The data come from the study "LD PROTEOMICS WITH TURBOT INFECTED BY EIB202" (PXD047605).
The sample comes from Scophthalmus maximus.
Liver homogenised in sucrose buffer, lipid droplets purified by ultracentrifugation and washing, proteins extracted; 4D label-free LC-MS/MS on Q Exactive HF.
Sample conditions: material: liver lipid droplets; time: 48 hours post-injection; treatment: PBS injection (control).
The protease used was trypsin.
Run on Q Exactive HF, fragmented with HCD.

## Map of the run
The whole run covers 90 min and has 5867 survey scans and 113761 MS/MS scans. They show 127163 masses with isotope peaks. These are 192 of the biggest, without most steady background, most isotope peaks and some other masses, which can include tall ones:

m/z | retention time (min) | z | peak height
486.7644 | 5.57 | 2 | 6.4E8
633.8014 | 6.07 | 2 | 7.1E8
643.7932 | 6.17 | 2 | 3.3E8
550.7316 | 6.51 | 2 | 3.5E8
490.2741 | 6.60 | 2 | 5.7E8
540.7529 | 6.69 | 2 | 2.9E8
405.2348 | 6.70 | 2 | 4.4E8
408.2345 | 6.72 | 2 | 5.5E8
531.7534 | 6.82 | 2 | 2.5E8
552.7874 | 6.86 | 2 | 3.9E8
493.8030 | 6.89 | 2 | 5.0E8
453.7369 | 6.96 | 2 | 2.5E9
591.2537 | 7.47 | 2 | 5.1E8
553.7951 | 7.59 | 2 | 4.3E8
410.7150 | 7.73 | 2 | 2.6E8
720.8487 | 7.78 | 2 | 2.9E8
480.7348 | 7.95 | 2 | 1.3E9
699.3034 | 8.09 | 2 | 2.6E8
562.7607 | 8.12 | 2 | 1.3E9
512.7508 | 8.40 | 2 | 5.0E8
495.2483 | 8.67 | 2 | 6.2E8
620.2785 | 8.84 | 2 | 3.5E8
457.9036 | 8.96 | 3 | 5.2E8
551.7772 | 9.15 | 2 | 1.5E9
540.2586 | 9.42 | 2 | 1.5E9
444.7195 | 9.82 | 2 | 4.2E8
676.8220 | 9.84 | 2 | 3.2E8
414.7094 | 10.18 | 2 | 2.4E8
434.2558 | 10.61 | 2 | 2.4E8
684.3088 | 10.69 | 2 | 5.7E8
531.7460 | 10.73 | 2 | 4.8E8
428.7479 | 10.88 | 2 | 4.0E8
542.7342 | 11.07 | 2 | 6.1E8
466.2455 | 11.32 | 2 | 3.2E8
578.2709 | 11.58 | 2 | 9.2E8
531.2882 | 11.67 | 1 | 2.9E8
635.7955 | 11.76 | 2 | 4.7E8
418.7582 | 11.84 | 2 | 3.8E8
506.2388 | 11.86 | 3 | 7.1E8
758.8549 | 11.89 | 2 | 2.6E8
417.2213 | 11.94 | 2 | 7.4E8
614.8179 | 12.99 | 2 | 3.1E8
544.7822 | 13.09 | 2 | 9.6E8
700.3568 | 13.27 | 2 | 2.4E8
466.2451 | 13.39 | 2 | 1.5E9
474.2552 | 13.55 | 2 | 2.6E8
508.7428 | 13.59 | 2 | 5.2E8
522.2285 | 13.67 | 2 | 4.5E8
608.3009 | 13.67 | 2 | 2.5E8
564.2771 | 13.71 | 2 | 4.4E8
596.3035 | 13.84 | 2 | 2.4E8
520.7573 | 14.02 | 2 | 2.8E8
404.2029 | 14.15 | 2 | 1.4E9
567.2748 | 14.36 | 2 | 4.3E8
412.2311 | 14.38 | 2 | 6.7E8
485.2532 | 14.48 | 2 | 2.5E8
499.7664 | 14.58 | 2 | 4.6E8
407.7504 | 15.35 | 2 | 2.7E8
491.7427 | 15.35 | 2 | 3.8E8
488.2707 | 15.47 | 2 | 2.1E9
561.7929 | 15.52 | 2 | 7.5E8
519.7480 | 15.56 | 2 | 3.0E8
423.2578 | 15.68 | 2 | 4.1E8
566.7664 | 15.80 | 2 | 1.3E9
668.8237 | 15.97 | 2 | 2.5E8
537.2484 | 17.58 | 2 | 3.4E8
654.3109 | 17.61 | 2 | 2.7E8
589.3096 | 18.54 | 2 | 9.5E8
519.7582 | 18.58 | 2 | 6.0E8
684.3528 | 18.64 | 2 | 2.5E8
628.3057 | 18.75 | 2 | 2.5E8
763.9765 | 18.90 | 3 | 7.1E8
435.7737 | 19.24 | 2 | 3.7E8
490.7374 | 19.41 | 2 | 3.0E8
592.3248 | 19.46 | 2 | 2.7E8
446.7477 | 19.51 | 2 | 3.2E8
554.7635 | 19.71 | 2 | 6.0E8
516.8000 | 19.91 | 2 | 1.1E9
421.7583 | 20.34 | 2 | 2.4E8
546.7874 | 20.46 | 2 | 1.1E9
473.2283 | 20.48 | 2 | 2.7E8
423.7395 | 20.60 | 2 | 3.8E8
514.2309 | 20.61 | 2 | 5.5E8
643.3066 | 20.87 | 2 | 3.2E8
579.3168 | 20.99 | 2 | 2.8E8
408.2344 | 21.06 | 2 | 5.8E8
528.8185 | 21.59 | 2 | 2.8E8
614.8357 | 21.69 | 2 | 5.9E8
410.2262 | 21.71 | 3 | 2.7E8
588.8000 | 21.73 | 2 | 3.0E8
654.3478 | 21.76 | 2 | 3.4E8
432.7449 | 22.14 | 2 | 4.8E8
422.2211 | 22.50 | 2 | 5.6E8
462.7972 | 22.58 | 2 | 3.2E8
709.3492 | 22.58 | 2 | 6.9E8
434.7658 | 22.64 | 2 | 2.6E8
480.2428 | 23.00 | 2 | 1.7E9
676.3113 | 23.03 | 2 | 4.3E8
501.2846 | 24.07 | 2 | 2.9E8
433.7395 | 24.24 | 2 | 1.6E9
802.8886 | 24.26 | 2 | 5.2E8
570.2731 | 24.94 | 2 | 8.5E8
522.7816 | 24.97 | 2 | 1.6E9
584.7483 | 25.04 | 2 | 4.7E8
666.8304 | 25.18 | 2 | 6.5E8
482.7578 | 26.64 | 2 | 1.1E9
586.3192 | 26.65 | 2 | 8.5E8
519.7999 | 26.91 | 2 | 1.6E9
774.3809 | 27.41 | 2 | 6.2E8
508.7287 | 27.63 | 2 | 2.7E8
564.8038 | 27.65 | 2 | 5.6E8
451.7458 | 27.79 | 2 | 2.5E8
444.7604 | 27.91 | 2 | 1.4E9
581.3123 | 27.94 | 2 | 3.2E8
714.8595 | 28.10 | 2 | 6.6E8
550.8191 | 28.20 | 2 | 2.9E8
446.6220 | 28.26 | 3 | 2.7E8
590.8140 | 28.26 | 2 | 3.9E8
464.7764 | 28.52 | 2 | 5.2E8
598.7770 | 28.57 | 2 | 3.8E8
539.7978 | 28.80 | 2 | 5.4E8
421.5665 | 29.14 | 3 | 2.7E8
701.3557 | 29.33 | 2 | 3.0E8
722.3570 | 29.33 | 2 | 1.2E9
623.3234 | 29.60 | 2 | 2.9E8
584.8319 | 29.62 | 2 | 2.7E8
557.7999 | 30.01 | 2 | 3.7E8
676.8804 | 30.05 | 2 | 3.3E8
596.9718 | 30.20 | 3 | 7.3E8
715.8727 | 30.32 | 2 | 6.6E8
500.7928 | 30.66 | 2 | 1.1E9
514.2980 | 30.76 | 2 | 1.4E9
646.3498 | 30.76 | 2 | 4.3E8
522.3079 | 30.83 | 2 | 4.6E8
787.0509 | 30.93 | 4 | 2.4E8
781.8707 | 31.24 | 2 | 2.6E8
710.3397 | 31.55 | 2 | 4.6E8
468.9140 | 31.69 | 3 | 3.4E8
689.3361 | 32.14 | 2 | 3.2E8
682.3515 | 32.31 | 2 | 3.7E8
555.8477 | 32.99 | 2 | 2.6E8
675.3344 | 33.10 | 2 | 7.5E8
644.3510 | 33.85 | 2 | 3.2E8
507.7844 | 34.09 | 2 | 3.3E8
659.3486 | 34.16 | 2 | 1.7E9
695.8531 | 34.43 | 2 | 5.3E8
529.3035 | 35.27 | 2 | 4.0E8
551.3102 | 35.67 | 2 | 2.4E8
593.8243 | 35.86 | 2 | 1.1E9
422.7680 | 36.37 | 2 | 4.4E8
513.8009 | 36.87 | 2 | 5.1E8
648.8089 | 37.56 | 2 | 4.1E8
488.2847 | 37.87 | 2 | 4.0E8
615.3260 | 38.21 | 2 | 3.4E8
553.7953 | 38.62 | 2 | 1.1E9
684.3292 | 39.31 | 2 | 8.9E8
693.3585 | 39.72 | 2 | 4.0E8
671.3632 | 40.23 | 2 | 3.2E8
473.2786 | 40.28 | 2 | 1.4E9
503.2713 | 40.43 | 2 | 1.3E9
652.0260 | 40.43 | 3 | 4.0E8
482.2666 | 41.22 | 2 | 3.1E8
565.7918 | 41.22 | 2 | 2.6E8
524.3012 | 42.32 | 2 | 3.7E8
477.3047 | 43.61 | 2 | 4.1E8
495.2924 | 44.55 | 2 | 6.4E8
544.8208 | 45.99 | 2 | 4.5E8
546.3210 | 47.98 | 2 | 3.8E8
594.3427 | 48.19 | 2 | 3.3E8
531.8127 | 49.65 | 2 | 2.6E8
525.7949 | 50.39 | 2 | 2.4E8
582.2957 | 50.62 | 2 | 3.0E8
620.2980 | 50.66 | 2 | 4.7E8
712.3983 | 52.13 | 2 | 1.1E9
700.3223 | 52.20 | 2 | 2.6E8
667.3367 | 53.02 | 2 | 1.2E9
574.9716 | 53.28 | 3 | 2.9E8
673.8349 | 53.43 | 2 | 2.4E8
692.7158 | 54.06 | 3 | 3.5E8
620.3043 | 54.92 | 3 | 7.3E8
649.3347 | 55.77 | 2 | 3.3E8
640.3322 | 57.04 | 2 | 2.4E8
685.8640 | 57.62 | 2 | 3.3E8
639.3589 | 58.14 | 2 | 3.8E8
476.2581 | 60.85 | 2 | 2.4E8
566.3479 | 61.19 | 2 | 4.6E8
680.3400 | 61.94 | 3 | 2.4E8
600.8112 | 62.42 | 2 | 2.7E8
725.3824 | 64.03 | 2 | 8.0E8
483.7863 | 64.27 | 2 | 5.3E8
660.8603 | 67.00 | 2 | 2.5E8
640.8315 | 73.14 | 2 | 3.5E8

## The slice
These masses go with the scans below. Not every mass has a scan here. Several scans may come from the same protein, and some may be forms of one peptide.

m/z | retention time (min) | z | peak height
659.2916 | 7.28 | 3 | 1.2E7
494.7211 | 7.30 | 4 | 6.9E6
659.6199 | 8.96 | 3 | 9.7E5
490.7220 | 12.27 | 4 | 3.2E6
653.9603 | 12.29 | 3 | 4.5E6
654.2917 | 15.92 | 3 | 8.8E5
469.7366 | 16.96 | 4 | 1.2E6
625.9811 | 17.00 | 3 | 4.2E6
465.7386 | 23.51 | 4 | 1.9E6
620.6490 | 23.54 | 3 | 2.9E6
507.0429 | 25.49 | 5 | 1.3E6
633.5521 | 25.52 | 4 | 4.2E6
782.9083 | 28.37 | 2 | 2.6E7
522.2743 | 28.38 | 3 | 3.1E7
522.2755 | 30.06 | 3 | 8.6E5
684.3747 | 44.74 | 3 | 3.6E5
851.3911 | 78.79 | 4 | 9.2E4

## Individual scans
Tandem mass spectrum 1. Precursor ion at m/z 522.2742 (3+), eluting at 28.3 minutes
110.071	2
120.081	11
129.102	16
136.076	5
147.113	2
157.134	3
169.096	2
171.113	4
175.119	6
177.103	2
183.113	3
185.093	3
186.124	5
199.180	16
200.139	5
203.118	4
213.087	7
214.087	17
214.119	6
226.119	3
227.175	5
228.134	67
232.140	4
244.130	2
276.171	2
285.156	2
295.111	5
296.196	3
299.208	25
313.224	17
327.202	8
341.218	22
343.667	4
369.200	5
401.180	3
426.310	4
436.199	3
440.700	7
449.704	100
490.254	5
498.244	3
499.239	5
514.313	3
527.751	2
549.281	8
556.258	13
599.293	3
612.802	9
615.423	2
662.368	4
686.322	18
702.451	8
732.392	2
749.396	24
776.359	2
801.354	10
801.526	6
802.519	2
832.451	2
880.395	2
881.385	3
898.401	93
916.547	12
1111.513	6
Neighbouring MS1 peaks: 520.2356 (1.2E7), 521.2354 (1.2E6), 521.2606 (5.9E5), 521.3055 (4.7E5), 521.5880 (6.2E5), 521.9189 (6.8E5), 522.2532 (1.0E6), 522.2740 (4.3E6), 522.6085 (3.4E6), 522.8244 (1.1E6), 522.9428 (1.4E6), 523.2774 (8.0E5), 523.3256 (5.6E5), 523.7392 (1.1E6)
Candidates, best first: {"GGLIIGGVPDSTEHGR": 0.99}
Assigned peaks:
y1: 175.119
y2: 232.140
y3: 369.200
y4: 498.244
y5: 599.293
y6: 686.322
y6²⁺: 343.667
y7: 801.354
y7²⁺: 401.180
y8: 898.401
y8²⁺: 449.704
y9²⁺: 499.239
y10²⁺: 527.751
y11: 1111.513
y11²⁺: 556.258
y12²⁺: 612.802
b3: 228.134
b4: 341.218
y8-H2O: 880.395
y8-H2O²⁺: 440.700
a3: 200.139
a4: 313.224
GL internal: 171.113
PD-CO internal: 185.093
LI-CO internal: 199.180
PD internal: 213.087
GGV internal: 214.119
LI internal: 227.175
IGGV internal: 327.202
Imm-H: 110.071
Likely interfering peptide: FM(ox)SILC(cam)TR, charge 2, m/z 522.25; its peaks: b2 295.111, y3 436.199, y4 549.281, y5 662.368, y6 749.396

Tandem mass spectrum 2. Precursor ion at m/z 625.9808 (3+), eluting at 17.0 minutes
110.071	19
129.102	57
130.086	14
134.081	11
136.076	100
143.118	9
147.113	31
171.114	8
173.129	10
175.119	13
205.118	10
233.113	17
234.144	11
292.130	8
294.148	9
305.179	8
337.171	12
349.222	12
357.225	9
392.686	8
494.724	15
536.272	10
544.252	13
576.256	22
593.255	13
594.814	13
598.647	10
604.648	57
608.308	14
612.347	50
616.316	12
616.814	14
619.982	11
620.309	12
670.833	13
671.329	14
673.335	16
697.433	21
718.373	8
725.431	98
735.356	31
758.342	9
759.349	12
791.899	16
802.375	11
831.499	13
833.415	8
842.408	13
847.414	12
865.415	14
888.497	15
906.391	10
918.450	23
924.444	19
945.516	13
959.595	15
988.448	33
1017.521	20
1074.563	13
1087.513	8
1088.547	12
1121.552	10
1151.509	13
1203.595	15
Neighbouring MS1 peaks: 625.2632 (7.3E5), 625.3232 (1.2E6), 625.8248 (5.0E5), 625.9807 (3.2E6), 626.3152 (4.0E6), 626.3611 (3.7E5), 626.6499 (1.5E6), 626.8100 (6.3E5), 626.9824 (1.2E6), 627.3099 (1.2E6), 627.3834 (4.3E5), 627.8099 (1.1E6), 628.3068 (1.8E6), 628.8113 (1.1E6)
Candidates, best first: {"SLRPTGIYGEEHELM(ox)K": 0.99}
Assigned peaks:
y1: 147.113
y2: 294.148
y4: 536.272
y5: 673.335
y5²⁺: 337.171
y6: 802.375
y8: 988.448
y8²⁺: 494.724
y9: 1151.509
y9²⁺: 576.256
b3: 357.225
b6: 612.347
b7: 725.431
b8: 888.497
b9: 945.516
b10: 1074.563
b11: 1203.595
b12²⁺: 670.833
b13²⁺: 735.356
b14²⁺: 791.899
b15²⁺: 865.415
y1-H2O: 129.102
y1-NH3: 130.086
y6-H2O²⁺: 392.686
y8-CH4SO: 924.444
y9-CH4SO: 1087.513
y9-CH4SO²⁺: 544.252
a2: 173.129
a7: 697.433
precursor-CH4SO³⁺: 604.648
precursor-H2O³⁺: 619.982
precursor-NH3³⁺: 620.309
GI-CO internal: 143.118
GI internal: 171.114
Imm-H: 110.071
Imm-Y: 136.076
b12²⁺ 13C: 671.329

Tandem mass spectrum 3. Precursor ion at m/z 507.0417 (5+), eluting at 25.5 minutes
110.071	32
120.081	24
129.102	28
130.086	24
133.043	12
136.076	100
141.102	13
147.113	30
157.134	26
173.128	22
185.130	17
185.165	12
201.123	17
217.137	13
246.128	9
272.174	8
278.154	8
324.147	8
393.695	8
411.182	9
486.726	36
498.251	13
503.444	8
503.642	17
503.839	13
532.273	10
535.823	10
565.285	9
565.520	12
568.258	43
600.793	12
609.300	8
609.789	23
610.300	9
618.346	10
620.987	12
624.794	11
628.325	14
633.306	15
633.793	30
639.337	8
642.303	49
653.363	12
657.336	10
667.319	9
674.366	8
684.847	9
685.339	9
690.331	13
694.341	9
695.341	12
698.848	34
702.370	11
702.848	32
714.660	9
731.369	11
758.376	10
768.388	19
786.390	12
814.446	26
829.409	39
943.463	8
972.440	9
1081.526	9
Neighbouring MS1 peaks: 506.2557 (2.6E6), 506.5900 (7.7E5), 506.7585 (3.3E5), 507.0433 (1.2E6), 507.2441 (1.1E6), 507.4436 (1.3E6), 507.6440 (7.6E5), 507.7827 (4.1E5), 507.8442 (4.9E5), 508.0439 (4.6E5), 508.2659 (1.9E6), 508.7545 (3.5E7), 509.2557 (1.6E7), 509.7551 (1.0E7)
Candidates, best first: {"C(cam)LHTC(cam)SLRPTGIYGEEHELMK": 0.90}
Assigned peaks:
y1: 147.113
y2: 278.154
y5: 657.336
y6: 786.390
y6²⁺: 393.695
y8: 972.440
y8²⁺: 486.726
y9²⁺: 568.258
y10²⁺: 624.794
b3: 411.182
b11²⁺: 642.303
b12²⁺: 698.848
y1-H2O: 129.102
y1-NH3: 130.086
y5-H2O: 639.337
b11-H2O²⁺: 633.306
b11-NH3²⁺: 633.793
b12-NH3²⁺: 690.331
a1: 133.043
a2: 246.128
precursor-H2O⁵⁺: 503.444
precursor-NH3⁵⁺: 503.642
SL-CO internal: 173.128
SL internal: 201.123
PTGIY internal: 532.273
Imm-H: 110.071
Imm-Y: 136.076
precursor-NH3⁵⁺ 13C: 503.839

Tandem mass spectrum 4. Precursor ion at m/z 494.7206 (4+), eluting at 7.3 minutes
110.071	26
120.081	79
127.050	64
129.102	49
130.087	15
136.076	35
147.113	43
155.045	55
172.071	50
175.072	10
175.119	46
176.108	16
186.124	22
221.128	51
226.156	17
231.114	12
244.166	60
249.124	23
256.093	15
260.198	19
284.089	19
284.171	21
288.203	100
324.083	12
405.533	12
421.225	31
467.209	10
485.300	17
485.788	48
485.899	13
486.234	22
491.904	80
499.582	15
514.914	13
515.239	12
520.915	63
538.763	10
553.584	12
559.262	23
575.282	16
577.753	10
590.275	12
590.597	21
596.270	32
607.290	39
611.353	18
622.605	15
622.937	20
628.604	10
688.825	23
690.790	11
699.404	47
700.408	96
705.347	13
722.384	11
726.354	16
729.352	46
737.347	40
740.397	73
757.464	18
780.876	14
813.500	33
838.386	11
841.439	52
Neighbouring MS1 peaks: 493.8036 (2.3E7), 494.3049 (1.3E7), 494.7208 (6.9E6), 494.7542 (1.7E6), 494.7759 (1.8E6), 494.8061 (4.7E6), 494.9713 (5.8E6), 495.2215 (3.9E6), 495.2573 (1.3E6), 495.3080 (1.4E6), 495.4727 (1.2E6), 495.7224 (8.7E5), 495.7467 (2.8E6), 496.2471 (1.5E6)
Candidates, best first: {"GNEDSPYHVNHTM(ox)AYPK": 0.99}
Assigned peaks:
y1: 147.113
y2: 244.166
y6: 726.354
y9²⁺: 538.763
y10²⁺: 607.290
y11²⁺: 688.825
y12²⁺: 737.347
y12³⁺: 491.904
y13²⁺: 780.876
y13³⁺: 520.915
y14²⁺: 838.386
y14³⁺: 559.262
b2: 172.071
y1-H2O: 129.102
y1-NH3: 130.087
y2-H2O: 226.156
b2-NH3: 155.045
b3-NH3: 284.089
Imm-H: 110.071
Imm-Y: 136.076
Likely interfering peptide: FTEEVVHK, charge 2, m/z 494.76; its peaks: b2 249.124, y2 284.171, y5 611.353, b6 705.347, y6 740.397, y7 841.439

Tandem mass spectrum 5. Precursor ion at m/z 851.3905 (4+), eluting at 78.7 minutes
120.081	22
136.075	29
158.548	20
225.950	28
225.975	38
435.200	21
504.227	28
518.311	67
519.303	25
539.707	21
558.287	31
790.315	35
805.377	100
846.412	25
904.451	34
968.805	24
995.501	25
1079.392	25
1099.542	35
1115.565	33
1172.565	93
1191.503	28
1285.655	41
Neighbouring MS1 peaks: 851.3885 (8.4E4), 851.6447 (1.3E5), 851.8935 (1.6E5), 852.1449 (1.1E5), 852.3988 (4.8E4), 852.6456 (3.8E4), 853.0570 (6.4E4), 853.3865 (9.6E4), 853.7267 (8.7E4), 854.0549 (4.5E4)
Candidates, best first: {"AC(cam)VEC(cam)GIQC(cam)LLYTSSM(ox)EVIGPNVN(deam)GDPFVR": 0.85}
Assigned peaks:
y4: 518.311
y7: 805.377
y8: 904.451
y10: 1115.565
y10²⁺: 558.287
y11: 1172.565
y12: 1285.655
b7: 790.315
b10: 1191.503
Imm-F: 120.081
Imm-Y: 136.075

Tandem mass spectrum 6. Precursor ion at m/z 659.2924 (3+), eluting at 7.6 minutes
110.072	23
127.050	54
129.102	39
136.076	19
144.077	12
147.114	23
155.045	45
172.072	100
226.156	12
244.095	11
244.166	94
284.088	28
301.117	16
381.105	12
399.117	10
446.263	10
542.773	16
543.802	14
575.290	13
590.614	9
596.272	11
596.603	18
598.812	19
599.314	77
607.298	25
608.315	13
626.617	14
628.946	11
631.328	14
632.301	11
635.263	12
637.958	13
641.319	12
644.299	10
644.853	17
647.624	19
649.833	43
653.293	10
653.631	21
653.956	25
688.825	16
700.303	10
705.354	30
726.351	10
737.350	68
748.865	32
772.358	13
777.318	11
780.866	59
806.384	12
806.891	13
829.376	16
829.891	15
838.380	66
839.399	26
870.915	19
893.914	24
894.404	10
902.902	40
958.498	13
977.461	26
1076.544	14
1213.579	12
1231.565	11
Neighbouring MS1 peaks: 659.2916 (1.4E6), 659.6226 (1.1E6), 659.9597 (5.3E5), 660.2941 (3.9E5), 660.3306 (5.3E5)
The same neutral mass as scan 4, in a different charge state and at about the same time. Recurring here: that scan's y1, y2, y6, y10²⁺, y11²⁺, y12²⁺, y13²⁺ and y14²⁺.
Candidates, best first: {"GNEDSPYHVNHTM(ox)AYPK": 0.99}
Assigned peaks:
y1: 147.114
y2: 244.166
y6: 726.351
y8: 977.461
y10: 1213.579
y10²⁺: 607.298
y11²⁺: 688.825
y12²⁺: 737.350
y13²⁺: 780.866
y14²⁺: 838.380
y15²⁺: 902.902
b2: 172.072
b3: 301.117
y1-H2O: 129.102
y2-H2O: 226.156
y12-CH4SO²⁺: 705.354
y13-CH4SO²⁺: 748.865
y13-NH3²⁺: 772.358
y14-CH4SO²⁺: 806.384
y14-H2O²⁺: 829.376
b2-NH3: 155.045
b3-NH3: 284.088
b4-NH3: 399.117
a2: 144.077
precursor-CH4SO³⁺: 637.958
precursor-H2O³⁺: 653.293
NE internal: 244.095
Imm-H: 110.072
Imm-Y: 136.076
precursor-H2O³⁺ 13C: 653.631
y14-CH4SO²⁺ 13C: 806.891

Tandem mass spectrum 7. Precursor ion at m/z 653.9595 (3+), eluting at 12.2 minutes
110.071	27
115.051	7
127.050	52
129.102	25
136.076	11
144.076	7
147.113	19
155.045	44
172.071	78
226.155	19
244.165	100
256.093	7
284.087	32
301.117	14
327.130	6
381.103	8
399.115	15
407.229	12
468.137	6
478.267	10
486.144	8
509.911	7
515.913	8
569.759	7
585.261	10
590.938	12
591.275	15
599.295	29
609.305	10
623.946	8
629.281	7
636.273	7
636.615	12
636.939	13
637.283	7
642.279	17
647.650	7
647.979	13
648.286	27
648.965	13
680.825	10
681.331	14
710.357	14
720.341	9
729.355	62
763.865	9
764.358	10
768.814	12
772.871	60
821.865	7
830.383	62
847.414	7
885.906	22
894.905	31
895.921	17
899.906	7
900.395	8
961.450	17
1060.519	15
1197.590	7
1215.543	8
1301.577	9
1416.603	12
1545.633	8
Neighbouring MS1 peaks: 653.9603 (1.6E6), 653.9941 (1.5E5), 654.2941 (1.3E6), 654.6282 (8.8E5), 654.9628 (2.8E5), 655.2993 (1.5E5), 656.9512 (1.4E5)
Relative to scan 4, this peptide measures about 16.00 Da lighter. The peaks in common include scan 4's b2, y1 and y2. Moved by the same mass, divided by the ion's charge: scan 4's y6 to 710.357, y10²⁺ to 599.295, y11²⁺ to 680.825, y12²⁺ to 729.355, y13²⁺ to 772.871.
Candidates, best first: {"GNEDSPYHVNHTMAYPK": 0.99}
Assigned peaks:
y1: 147.113
y2: 244.165
y3: 407.229
y4: 478.267
y5: 609.305
y6: 710.357
y7: 847.414
y8: 961.450
y9: 1060.519
y10: 1197.590
y10²⁺: 599.295
y11²⁺: 680.825
y12²⁺: 729.355
y13²⁺: 772.871
y14²⁺: 830.383
y15²⁺: 894.905
b2: 172.071
b3: 301.117
y1-H2O: 129.102
y2-H2O: 226.155
y12-H2O²⁺: 720.341
y13-H2O²⁺: 763.865
y13-NH3²⁺: 764.358
y14-NH3²⁺: 821.865
y15-H2O²⁺: 885.906
b2-NH3: 155.045
b3-NH3: 284.087
b4-NH3: 399.115
b5-NH3: 486.144
b14-NH3²⁺: 768.814
a2: 144.076
precursor-NH3³⁺: 648.286
Imm-H: 110.071
Imm-Y: 136.076
y11²⁺ 13C: 681.331

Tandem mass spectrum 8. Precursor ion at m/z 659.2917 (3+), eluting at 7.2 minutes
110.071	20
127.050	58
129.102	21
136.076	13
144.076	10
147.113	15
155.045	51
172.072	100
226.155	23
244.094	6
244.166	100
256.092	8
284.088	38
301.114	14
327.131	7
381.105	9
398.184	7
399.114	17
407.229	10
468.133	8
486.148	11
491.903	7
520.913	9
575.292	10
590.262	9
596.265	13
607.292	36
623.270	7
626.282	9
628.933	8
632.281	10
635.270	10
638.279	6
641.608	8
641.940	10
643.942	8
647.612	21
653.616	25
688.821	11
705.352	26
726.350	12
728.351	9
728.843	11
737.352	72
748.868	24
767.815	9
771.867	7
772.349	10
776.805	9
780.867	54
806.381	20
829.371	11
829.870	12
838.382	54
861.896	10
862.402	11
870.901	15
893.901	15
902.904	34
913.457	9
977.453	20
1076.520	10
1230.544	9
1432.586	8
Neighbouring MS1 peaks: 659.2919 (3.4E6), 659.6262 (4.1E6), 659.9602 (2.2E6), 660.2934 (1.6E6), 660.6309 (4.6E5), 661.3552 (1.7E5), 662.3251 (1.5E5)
The same neutral mass as scan 4, at another charge and at about the same time. Recurring here: that scan's y1, y2, y6, y10²⁺, y11²⁺, y12²⁺, y13²⁺ and y14²⁺.
Candidates, best first: {"GNEDSPYHVNHTM(ox)AYPK": 0.99}
Assigned peaks:
y1: 147.113
y2: 244.166
y3: 407.229
y6: 726.350
y8: 977.453
y9: 1076.520
y10²⁺: 607.292
y11²⁺: 688.821
y12²⁺: 737.352
y13²⁺: 780.867
y14²⁺: 838.382
y15²⁺: 902.904
b2: 172.072
b3: 301.114
y1-H2O: 129.102
y2-H2O: 226.155
y8-CH4SO: 913.457
y10-CH4SO²⁺: 575.292
y12-CH4SO²⁺: 705.352
y12-H2O²⁺: 728.351
y12-NH3²⁺: 728.843
y13-CH4SO²⁺: 748.868
y13-H2O²⁺: 771.867
y13-NH3²⁺: 772.349
y14-CH4SO²⁺: 806.381
y14-H2O²⁺: 829.371
y14-NH3²⁺: 829.870
y15-CH4SO²⁺: 870.901
y15-H2O²⁺: 893.901
b2-NH3: 155.045
b3-NH3: 284.088
b4-NH3: 399.114
b5-NH3: 486.148
b14-NH3²⁺: 776.805
a2: 144.076
precursor-NH3³⁺: 653.616
NE internal: 244.094
PYH internal: 398.184
Imm-H: 110.071
Imm-Y: 136.076

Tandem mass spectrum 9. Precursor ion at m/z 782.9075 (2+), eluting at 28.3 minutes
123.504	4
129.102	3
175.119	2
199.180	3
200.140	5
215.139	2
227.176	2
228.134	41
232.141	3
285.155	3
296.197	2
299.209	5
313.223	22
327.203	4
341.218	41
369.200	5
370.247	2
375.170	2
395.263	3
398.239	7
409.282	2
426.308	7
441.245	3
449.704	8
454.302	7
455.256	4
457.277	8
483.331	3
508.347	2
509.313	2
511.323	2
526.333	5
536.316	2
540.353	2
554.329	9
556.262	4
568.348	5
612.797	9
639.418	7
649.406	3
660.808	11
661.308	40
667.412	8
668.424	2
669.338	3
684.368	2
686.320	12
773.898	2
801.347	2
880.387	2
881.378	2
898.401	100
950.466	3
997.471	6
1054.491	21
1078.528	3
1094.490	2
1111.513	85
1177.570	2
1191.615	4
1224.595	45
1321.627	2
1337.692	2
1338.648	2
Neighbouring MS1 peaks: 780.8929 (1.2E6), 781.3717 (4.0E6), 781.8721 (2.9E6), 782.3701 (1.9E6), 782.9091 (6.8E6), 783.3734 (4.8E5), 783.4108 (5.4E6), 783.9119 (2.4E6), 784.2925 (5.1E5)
Same neutral mass as scan 1, at another charge and at about the same time. Shared peaks include scan 1's y3, y6, y7, y8, y8²⁺, y11, y11²⁺ and y12²⁺.
Candidates, best first: {"GGLIIGGVPDSTEHGR": 0.99}
Assigned peaks:
y1: 175.119
y2: 232.141
y3: 369.200
y6: 686.320
y7: 801.347
y8: 898.401
y8²⁺: 449.704
y9: 997.471
y10: 1054.491
y11: 1111.513
y11²⁺: 556.262
y12: 1224.595
y12²⁺: 612.797
y13: 1337.692
y13²⁺: 669.338
b3: 228.134
b4: 341.218
b5: 454.302
b6: 511.323
b7: 568.348
b8: 667.412
y8-H2O: 880.387
y8-NH3: 881.378
y11-NH3: 1094.490
b8-H2O: 649.406
a3: 200.140
a4: 313.223
a5: 426.308
a6: 483.331
a7: 540.353
a8: 639.418
precursor-H2O²⁺: 773.898
LI-CO internal: 199.180
LI internal: 227.176
IGGV internal: 327.203
Likely interfering peptide: NLM(ox)LQTTEETIEK, charge 2, m/z 783.39; its peaks: b3 375.170, y8 950.466, y9 1078.528, y10 1191.615, y11 1338.648

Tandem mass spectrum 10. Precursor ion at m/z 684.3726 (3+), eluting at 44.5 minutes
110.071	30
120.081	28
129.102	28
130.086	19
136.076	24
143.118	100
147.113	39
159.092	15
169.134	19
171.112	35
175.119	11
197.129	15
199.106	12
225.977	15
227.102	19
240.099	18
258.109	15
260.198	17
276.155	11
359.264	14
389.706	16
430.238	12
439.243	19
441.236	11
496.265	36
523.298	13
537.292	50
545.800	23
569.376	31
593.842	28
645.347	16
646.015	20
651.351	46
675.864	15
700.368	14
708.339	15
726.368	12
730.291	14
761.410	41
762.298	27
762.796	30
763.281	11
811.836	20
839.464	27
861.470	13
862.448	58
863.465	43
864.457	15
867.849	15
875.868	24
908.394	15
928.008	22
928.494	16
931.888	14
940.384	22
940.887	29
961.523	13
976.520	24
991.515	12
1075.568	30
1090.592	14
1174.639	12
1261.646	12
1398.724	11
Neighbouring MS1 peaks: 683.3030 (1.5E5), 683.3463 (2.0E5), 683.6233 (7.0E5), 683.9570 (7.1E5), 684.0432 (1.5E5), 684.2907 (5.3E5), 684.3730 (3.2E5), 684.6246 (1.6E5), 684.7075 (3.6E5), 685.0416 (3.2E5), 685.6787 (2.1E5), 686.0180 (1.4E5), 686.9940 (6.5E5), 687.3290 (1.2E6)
Candidates, best first: {"VPETLIHSVNVTGTEN(deam)VIK": 0.95}
Assigned peaks:
y1: 147.113
y2: 260.198
y3: 359.264
y7: 761.410
y8: 862.448
y9: 961.523
y10: 1075.568
y11: 1174.639
y13: 1398.724
y16²⁺: 863.465
y17²⁺: 928.008
y18²⁺: 976.520
y18³⁺: 651.351
b2: 197.129
b8²⁺: 439.243
b10: 1090.592
b10²⁺: 545.800
y1-H2O: 129.102
y1-NH3: 130.086
b8-H2O²⁺: 430.238
b10-NH3²⁺: 537.292
a2: 169.134
PETL internal: 441.236
Imm-H: 110.071

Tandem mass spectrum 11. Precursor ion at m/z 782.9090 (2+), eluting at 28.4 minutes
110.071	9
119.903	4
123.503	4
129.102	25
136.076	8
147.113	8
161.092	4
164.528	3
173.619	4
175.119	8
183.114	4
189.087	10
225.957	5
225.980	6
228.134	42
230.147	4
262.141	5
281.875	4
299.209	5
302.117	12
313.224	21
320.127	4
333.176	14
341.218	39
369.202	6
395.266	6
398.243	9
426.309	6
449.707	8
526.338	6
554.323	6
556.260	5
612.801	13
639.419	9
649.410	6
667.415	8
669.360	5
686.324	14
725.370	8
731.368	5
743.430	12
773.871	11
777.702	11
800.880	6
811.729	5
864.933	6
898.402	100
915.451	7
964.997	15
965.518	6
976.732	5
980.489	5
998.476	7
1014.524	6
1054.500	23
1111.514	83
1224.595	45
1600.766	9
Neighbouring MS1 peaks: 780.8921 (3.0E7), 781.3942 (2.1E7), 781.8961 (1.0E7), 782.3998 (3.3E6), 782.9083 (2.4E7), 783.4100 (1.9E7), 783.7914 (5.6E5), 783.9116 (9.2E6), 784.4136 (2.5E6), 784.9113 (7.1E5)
Same neutral mass as scan 1, in a different charge state and at about the same time. Recurring here: scan 1's y1, y3, y6, y8, y8²⁺, y11, y11²⁺ and y12²⁺.
Candidates, best first: {"GGLIIGGVPDSTEHGR": 0.99}
Assigned peaks:
y1: 175.119
y3: 369.202
y6: 686.324
y8: 898.402
y8²⁺: 449.707
y10: 1054.500
y11: 1111.514
y11²⁺: 556.260
y12: 1224.595
y12²⁺: 612.801
b3: 228.134
b4: 341.218
b8: 667.415
b8-H2O: 649.410
a4: 313.224
a8: 639.419
ST-CO internal: 161.092
ST internal: 189.087
Imm-H: 110.071

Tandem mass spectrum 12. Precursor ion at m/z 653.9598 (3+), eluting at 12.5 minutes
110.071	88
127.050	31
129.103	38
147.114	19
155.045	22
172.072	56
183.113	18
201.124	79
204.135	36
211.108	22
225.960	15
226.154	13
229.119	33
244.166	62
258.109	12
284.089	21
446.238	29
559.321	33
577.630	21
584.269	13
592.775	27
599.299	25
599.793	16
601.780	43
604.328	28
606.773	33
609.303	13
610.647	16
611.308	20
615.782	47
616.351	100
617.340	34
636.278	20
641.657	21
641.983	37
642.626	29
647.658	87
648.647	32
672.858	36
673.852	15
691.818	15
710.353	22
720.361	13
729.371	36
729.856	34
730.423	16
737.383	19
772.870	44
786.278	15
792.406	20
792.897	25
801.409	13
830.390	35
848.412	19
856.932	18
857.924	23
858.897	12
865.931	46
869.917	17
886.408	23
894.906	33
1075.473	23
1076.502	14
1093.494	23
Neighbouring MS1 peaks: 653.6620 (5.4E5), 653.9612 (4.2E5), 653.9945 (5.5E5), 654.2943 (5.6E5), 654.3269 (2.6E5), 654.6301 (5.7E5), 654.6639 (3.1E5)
Same precursor as scan 7 and at about the same time. The peaks in common include that scan's y1, y2, y5, y6, y10²⁺, y13²⁺, y14²⁺ and y15²⁺.
Candidates, best first: {"GNEDSPYHVNHTMAYPK": 0.99}
Assigned peaks:
y1: 147.114
y2: 244.166
y5: 609.303
y6: 710.353
y10²⁺: 599.299
y13²⁺: 772.870
y14²⁺: 830.390
y15²⁺: 894.906
b2: 172.072
y1-H2O: 129.103
y2-H2O: 226.154
y12-H2O²⁺: 720.361
y15-NH3²⁺: 886.408
b2-NH3: 155.045
b3-NH3: 284.089
Imm-H: 110.071

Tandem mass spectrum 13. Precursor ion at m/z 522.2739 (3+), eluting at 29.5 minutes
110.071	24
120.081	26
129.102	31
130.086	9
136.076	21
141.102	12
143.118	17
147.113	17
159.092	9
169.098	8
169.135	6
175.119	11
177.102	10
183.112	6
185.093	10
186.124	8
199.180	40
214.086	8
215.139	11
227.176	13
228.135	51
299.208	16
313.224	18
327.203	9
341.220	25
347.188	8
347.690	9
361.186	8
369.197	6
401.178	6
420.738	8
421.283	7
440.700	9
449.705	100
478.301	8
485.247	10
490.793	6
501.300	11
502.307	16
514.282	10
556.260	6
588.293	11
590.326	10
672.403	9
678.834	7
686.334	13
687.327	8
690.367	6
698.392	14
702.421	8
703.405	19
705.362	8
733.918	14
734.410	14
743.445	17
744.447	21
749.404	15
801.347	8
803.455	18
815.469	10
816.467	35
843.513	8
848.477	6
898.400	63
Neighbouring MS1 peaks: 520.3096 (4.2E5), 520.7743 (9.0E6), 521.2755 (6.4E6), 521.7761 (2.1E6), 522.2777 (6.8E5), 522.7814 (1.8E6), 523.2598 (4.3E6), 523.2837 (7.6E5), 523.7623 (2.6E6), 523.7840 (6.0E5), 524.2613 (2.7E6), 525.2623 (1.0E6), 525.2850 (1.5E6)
The same neutral mass as scan 9, at another charge. Recurring here: that scan's b3, b4, y1, y3, y7, y8, y8²⁺ and y11²⁺.
Candidates, best first: {"GGLIIGGVPDSTEHGR": 0.99}
Assigned peaks:
y1: 175.119
y3: 369.197
y7: 801.347
y7²⁺: 401.178
y8: 898.400
y8²⁺: 449.705
y11²⁺: 556.260
b3: 228.135
b4: 341.220
y8-H2O²⁺: 440.700
a4: 313.224
IGGV internal: 327.203
Imm-H: 110.071

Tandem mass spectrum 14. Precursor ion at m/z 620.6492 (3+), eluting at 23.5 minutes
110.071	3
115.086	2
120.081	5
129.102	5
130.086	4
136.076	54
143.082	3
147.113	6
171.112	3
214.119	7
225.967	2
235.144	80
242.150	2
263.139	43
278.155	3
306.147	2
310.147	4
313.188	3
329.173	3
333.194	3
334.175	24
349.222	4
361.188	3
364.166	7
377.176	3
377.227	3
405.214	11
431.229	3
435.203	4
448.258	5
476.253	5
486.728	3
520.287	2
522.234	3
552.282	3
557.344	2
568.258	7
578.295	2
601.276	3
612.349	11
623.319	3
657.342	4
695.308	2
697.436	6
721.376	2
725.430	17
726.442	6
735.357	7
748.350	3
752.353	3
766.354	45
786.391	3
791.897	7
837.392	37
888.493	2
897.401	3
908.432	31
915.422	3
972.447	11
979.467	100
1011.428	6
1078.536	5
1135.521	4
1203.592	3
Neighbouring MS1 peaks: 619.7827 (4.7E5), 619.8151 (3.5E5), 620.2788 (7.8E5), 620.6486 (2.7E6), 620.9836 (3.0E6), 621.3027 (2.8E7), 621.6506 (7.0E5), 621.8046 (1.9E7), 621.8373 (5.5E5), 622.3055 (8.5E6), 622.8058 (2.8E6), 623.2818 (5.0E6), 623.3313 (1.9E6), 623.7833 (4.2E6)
Relative to scan 2, the neutral mass is about 15.99 Da lighter. Shared peaks include that scan's b6, b7, b8, b11, b13²⁺, b14²⁺ and y1. Shifted by that mass, divided by the ion's charge: that scan's y2 to 278.155, y4 to 520.287, y5 to 657.342, y5²⁺ to 329.173, y6 to 786.391.
Candidates, best first: {"SLRPTGIYGEEHELMK": 0.99}
Assigned peaks:
y1: 147.113
y2: 278.155
y4: 520.287
y5: 657.342
y5²⁺: 329.173
y6: 786.391
y7: 915.422
y8: 972.447
y8²⁺: 486.728
y9: 1135.521
y9²⁺: 568.258
y13²⁺: 752.353
b6: 612.349
b7: 725.430
b8: 888.493
b11: 1203.592
b13²⁺: 735.357
b14²⁺: 791.897
y1-H2O: 129.102
y1-NH3: 130.086
y7-H2O: 897.401
a7: 697.436
GIY internal: 334.175
Imm-H: 110.071
Imm-Y: 136.076

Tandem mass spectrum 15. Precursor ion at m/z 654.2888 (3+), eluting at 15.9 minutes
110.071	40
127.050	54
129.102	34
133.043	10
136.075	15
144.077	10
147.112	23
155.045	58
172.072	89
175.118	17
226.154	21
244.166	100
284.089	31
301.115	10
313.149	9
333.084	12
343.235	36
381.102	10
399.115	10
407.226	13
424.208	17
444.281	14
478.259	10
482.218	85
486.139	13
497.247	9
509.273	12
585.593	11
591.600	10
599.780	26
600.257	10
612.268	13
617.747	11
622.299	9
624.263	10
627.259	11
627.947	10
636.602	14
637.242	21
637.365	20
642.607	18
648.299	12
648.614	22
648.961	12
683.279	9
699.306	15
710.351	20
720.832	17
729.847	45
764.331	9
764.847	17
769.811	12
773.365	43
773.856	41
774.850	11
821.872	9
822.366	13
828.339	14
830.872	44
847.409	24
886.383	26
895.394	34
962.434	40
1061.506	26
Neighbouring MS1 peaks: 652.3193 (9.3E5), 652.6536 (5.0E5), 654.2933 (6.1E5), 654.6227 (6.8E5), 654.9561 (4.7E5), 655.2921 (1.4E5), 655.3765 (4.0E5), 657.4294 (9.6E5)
Compared with scan 12, this peptide measures about 0.99 Da heavier. The peaks in common include that scan's b2, y1, y2 and y6. Moved by the same mass, divided by the ion's charge: that scan's y10²⁺ to 599.780, y13²⁺ to 773.365, y14²⁺ to 830.872, y15²⁺ to 895.394.
Candidates, best first: {"GNEDSPYHVN(deam)HTMAYPK": 0.99}
Assigned peaks:
y1: 147.112
y2: 244.166
y3: 407.226
y4: 478.259
y6: 710.351
y7: 847.409
y7²⁺: 424.208
y8: 962.434
y9: 1061.506
y10²⁺: 599.780
y12²⁺: 729.847
y13²⁺: 773.365
y14²⁺: 830.872
y15²⁺: 895.394
b2: 172.072
b3: 301.115
y1-H2O: 129.102
y2-H2O: 226.154
y12-H2O²⁺: 720.832
y13-NH3²⁺: 764.847
y14-H2O²⁺: 821.872
y14-NH3²⁺: 822.366
y15-H2O²⁺: 886.383
b2-NH3: 155.045
b3-NH3: 284.089
b4-NH3: 399.115
b5-NH3: 486.139
b11-NH3²⁺: 617.747
a2: 144.077
precursor-NH3³⁺: 648.614
PYHV internal: 497.247
Imm-H: 110.071
Imm-Y: 136.075

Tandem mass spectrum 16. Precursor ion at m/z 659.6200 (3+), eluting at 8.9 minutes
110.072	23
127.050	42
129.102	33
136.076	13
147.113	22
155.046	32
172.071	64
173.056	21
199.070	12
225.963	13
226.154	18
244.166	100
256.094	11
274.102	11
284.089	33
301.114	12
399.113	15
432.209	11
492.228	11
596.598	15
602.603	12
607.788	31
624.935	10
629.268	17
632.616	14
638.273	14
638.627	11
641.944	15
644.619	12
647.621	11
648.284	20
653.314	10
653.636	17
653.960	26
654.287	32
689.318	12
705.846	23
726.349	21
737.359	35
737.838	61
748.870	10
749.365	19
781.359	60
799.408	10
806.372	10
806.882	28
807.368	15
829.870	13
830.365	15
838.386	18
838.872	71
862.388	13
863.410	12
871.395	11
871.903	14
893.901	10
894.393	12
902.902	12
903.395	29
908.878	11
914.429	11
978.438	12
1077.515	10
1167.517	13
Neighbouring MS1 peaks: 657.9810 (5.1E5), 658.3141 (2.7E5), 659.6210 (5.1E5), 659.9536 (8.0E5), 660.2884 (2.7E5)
Relative to scan 6, the neutral mass is about 0.98 Da heavier. Recurring here: scan 6's b2, b3, y1, y2 and y6. Moved by the same mass, divided by the ion's charge: that scan's y8 to 978.438, y10²⁺ to 607.788, y11²⁺ to 689.318, y12²⁺ to 737.838, y13²⁺ to 781.359.
Candidates, best first: {"GNEDSPYHVN(deam)HTM(ox)AYPK": 0.99}
Assigned peaks:
y1: 147.113
y2: 244.166
y6: 726.349
y7: 863.410
y7²⁺: 432.209
y8: 978.438
y9: 1077.515
y10²⁺: 607.788
y11²⁺: 689.318
y12²⁺: 737.838
y13²⁺: 781.359
y14²⁺: 838.872
y15²⁺: 903.395
y15³⁺: 602.603
b2: 172.071
b3: 301.114
y1-H2O: 129.102
y2-H2O: 226.154
y7-CH4SO: 799.408
y12-CH4SO²⁺: 705.846
y13-CH4SO²⁺: 749.365
y14-H2O²⁺: 829.870
y14-NH3²⁺: 830.365
y15-CH4SO²⁺: 871.395
y15-H2O²⁺: 894.393
b2-NH3: 155.046
b3-NH3: 284.089
b4-NH3: 399.113
Imm-H: 110.072
Imm-Y: 136.076
y15-CH4SO²⁺ 13C: 871.903

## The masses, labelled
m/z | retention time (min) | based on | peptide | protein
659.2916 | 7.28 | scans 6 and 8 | GNEDSPYHVNHTM(ox)AYPK | 3-beta hydroxysteroid dehydrogenase/isomerase domain-containing protein (A0A6A4SIE5)
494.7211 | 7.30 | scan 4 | GNEDSPYHVNHTM(ox)AYPK | 3-beta hydroxysteroid dehydrogenase/isomerase domain-containing protein (A0A6A4SIE5)
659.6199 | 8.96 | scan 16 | GNEDSPYHVN(deam)HTM(ox)AYPK | 3-beta hydroxysteroid dehydrogenase/isomerase domain-containing protein (A0A6A4SIE5)
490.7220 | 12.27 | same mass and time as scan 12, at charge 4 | GNEDSPYHVNHTMAYPK | 3-beta hydroxysteroid dehydrogenase/isomerase domain-containing protein (A0A6A4SIE5)
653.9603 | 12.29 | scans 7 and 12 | GNEDSPYHVNHTMAYPK | 3-beta hydroxysteroid dehydrogenase/isomerase domain-containing protein (A0A6A4SIE5)
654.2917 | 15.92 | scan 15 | GNEDSPYHVN(deam)HTMAYPK | 3-beta hydroxysteroid dehydrogenase/isomerase domain-containing protein (A0A6A4SIE5)
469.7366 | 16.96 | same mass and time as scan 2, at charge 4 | SLRPTGIYGEEHELM(ox)K | 3-beta hydroxysteroid dehydrogenase/isomerase domain-containing protein (A0A6A4SIE5)
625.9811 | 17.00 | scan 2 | SLRPTGIYGEEHELM(ox)K | 3-beta hydroxysteroid dehydrogenase/isomerase domain-containing protein (A0A6A4SIE5)
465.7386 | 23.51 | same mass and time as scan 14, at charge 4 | SLRPTGIYGEEHELMK | 3-beta hydroxysteroid dehydrogenase/isomerase domain-containing protein (A0A6A4SIE5)
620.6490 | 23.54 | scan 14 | SLRPTGIYGEEHELMK | 3-beta hydroxysteroid dehydrogenase/isomerase domain-containing protein (A0A6A4SIE5)
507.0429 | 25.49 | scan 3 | C(cam)LHTC(cam)SLRPTGIYGEEHELMK | 3-beta hydroxysteroid dehydrogenase/isomerase domain-containing protein (A0A6A4SIE5)
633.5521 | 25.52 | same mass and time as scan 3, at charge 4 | C(cam)LHTC(cam)SLRPTGIYGEEHELMK | 3-beta hydroxysteroid dehydrogenase/isomerase domain-containing protein (A0A6A4SIE5)
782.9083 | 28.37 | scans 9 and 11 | GGLIIGGVPDSTEHGR | 3-beta hydroxysteroid dehydrogenase/isomerase domain-containing protein (A0A6A4SIE5)
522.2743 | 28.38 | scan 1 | GGLIIGGVPDSTEHGR | 3-beta hydroxysteroid dehydrogenase/isomerase domain-containing protein (A0A6A4SIE5)
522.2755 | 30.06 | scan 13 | GGLIIGGVPDSTEHGR | 3-beta hydroxysteroid dehydrogenase/isomerase domain-containing protein (A0A6A4SIE5)
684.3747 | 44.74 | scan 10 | VPETLIHSVNVTGTEN(deam)VIK | 3-beta hydroxysteroid dehydrogenase/isomerase domain-containing protein (A0A6A4SIE5)
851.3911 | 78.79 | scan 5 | AC(cam)VEC(cam)GIQC(cam)LLYTSSM(ox)EVIGPNVN(deam)GDPFVR | 3-beta hydroxysteroid dehydrogenase/isomerase domain-containing protein (A0A6A4SIE5)

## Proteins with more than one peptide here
- Scans 1, 2, 3, 4, 5, 6, 7, 8, 9, 10, 11, 12, 13, 14, 15 and 16: 6 peptides of 3-beta hydroxysteroid dehydrogenase/isomerase domain-containing protein (F2P81_015307, A0A6A4SIE5). These scans cover residues 122-187, 209-229 and 239-254 of its 394 residues.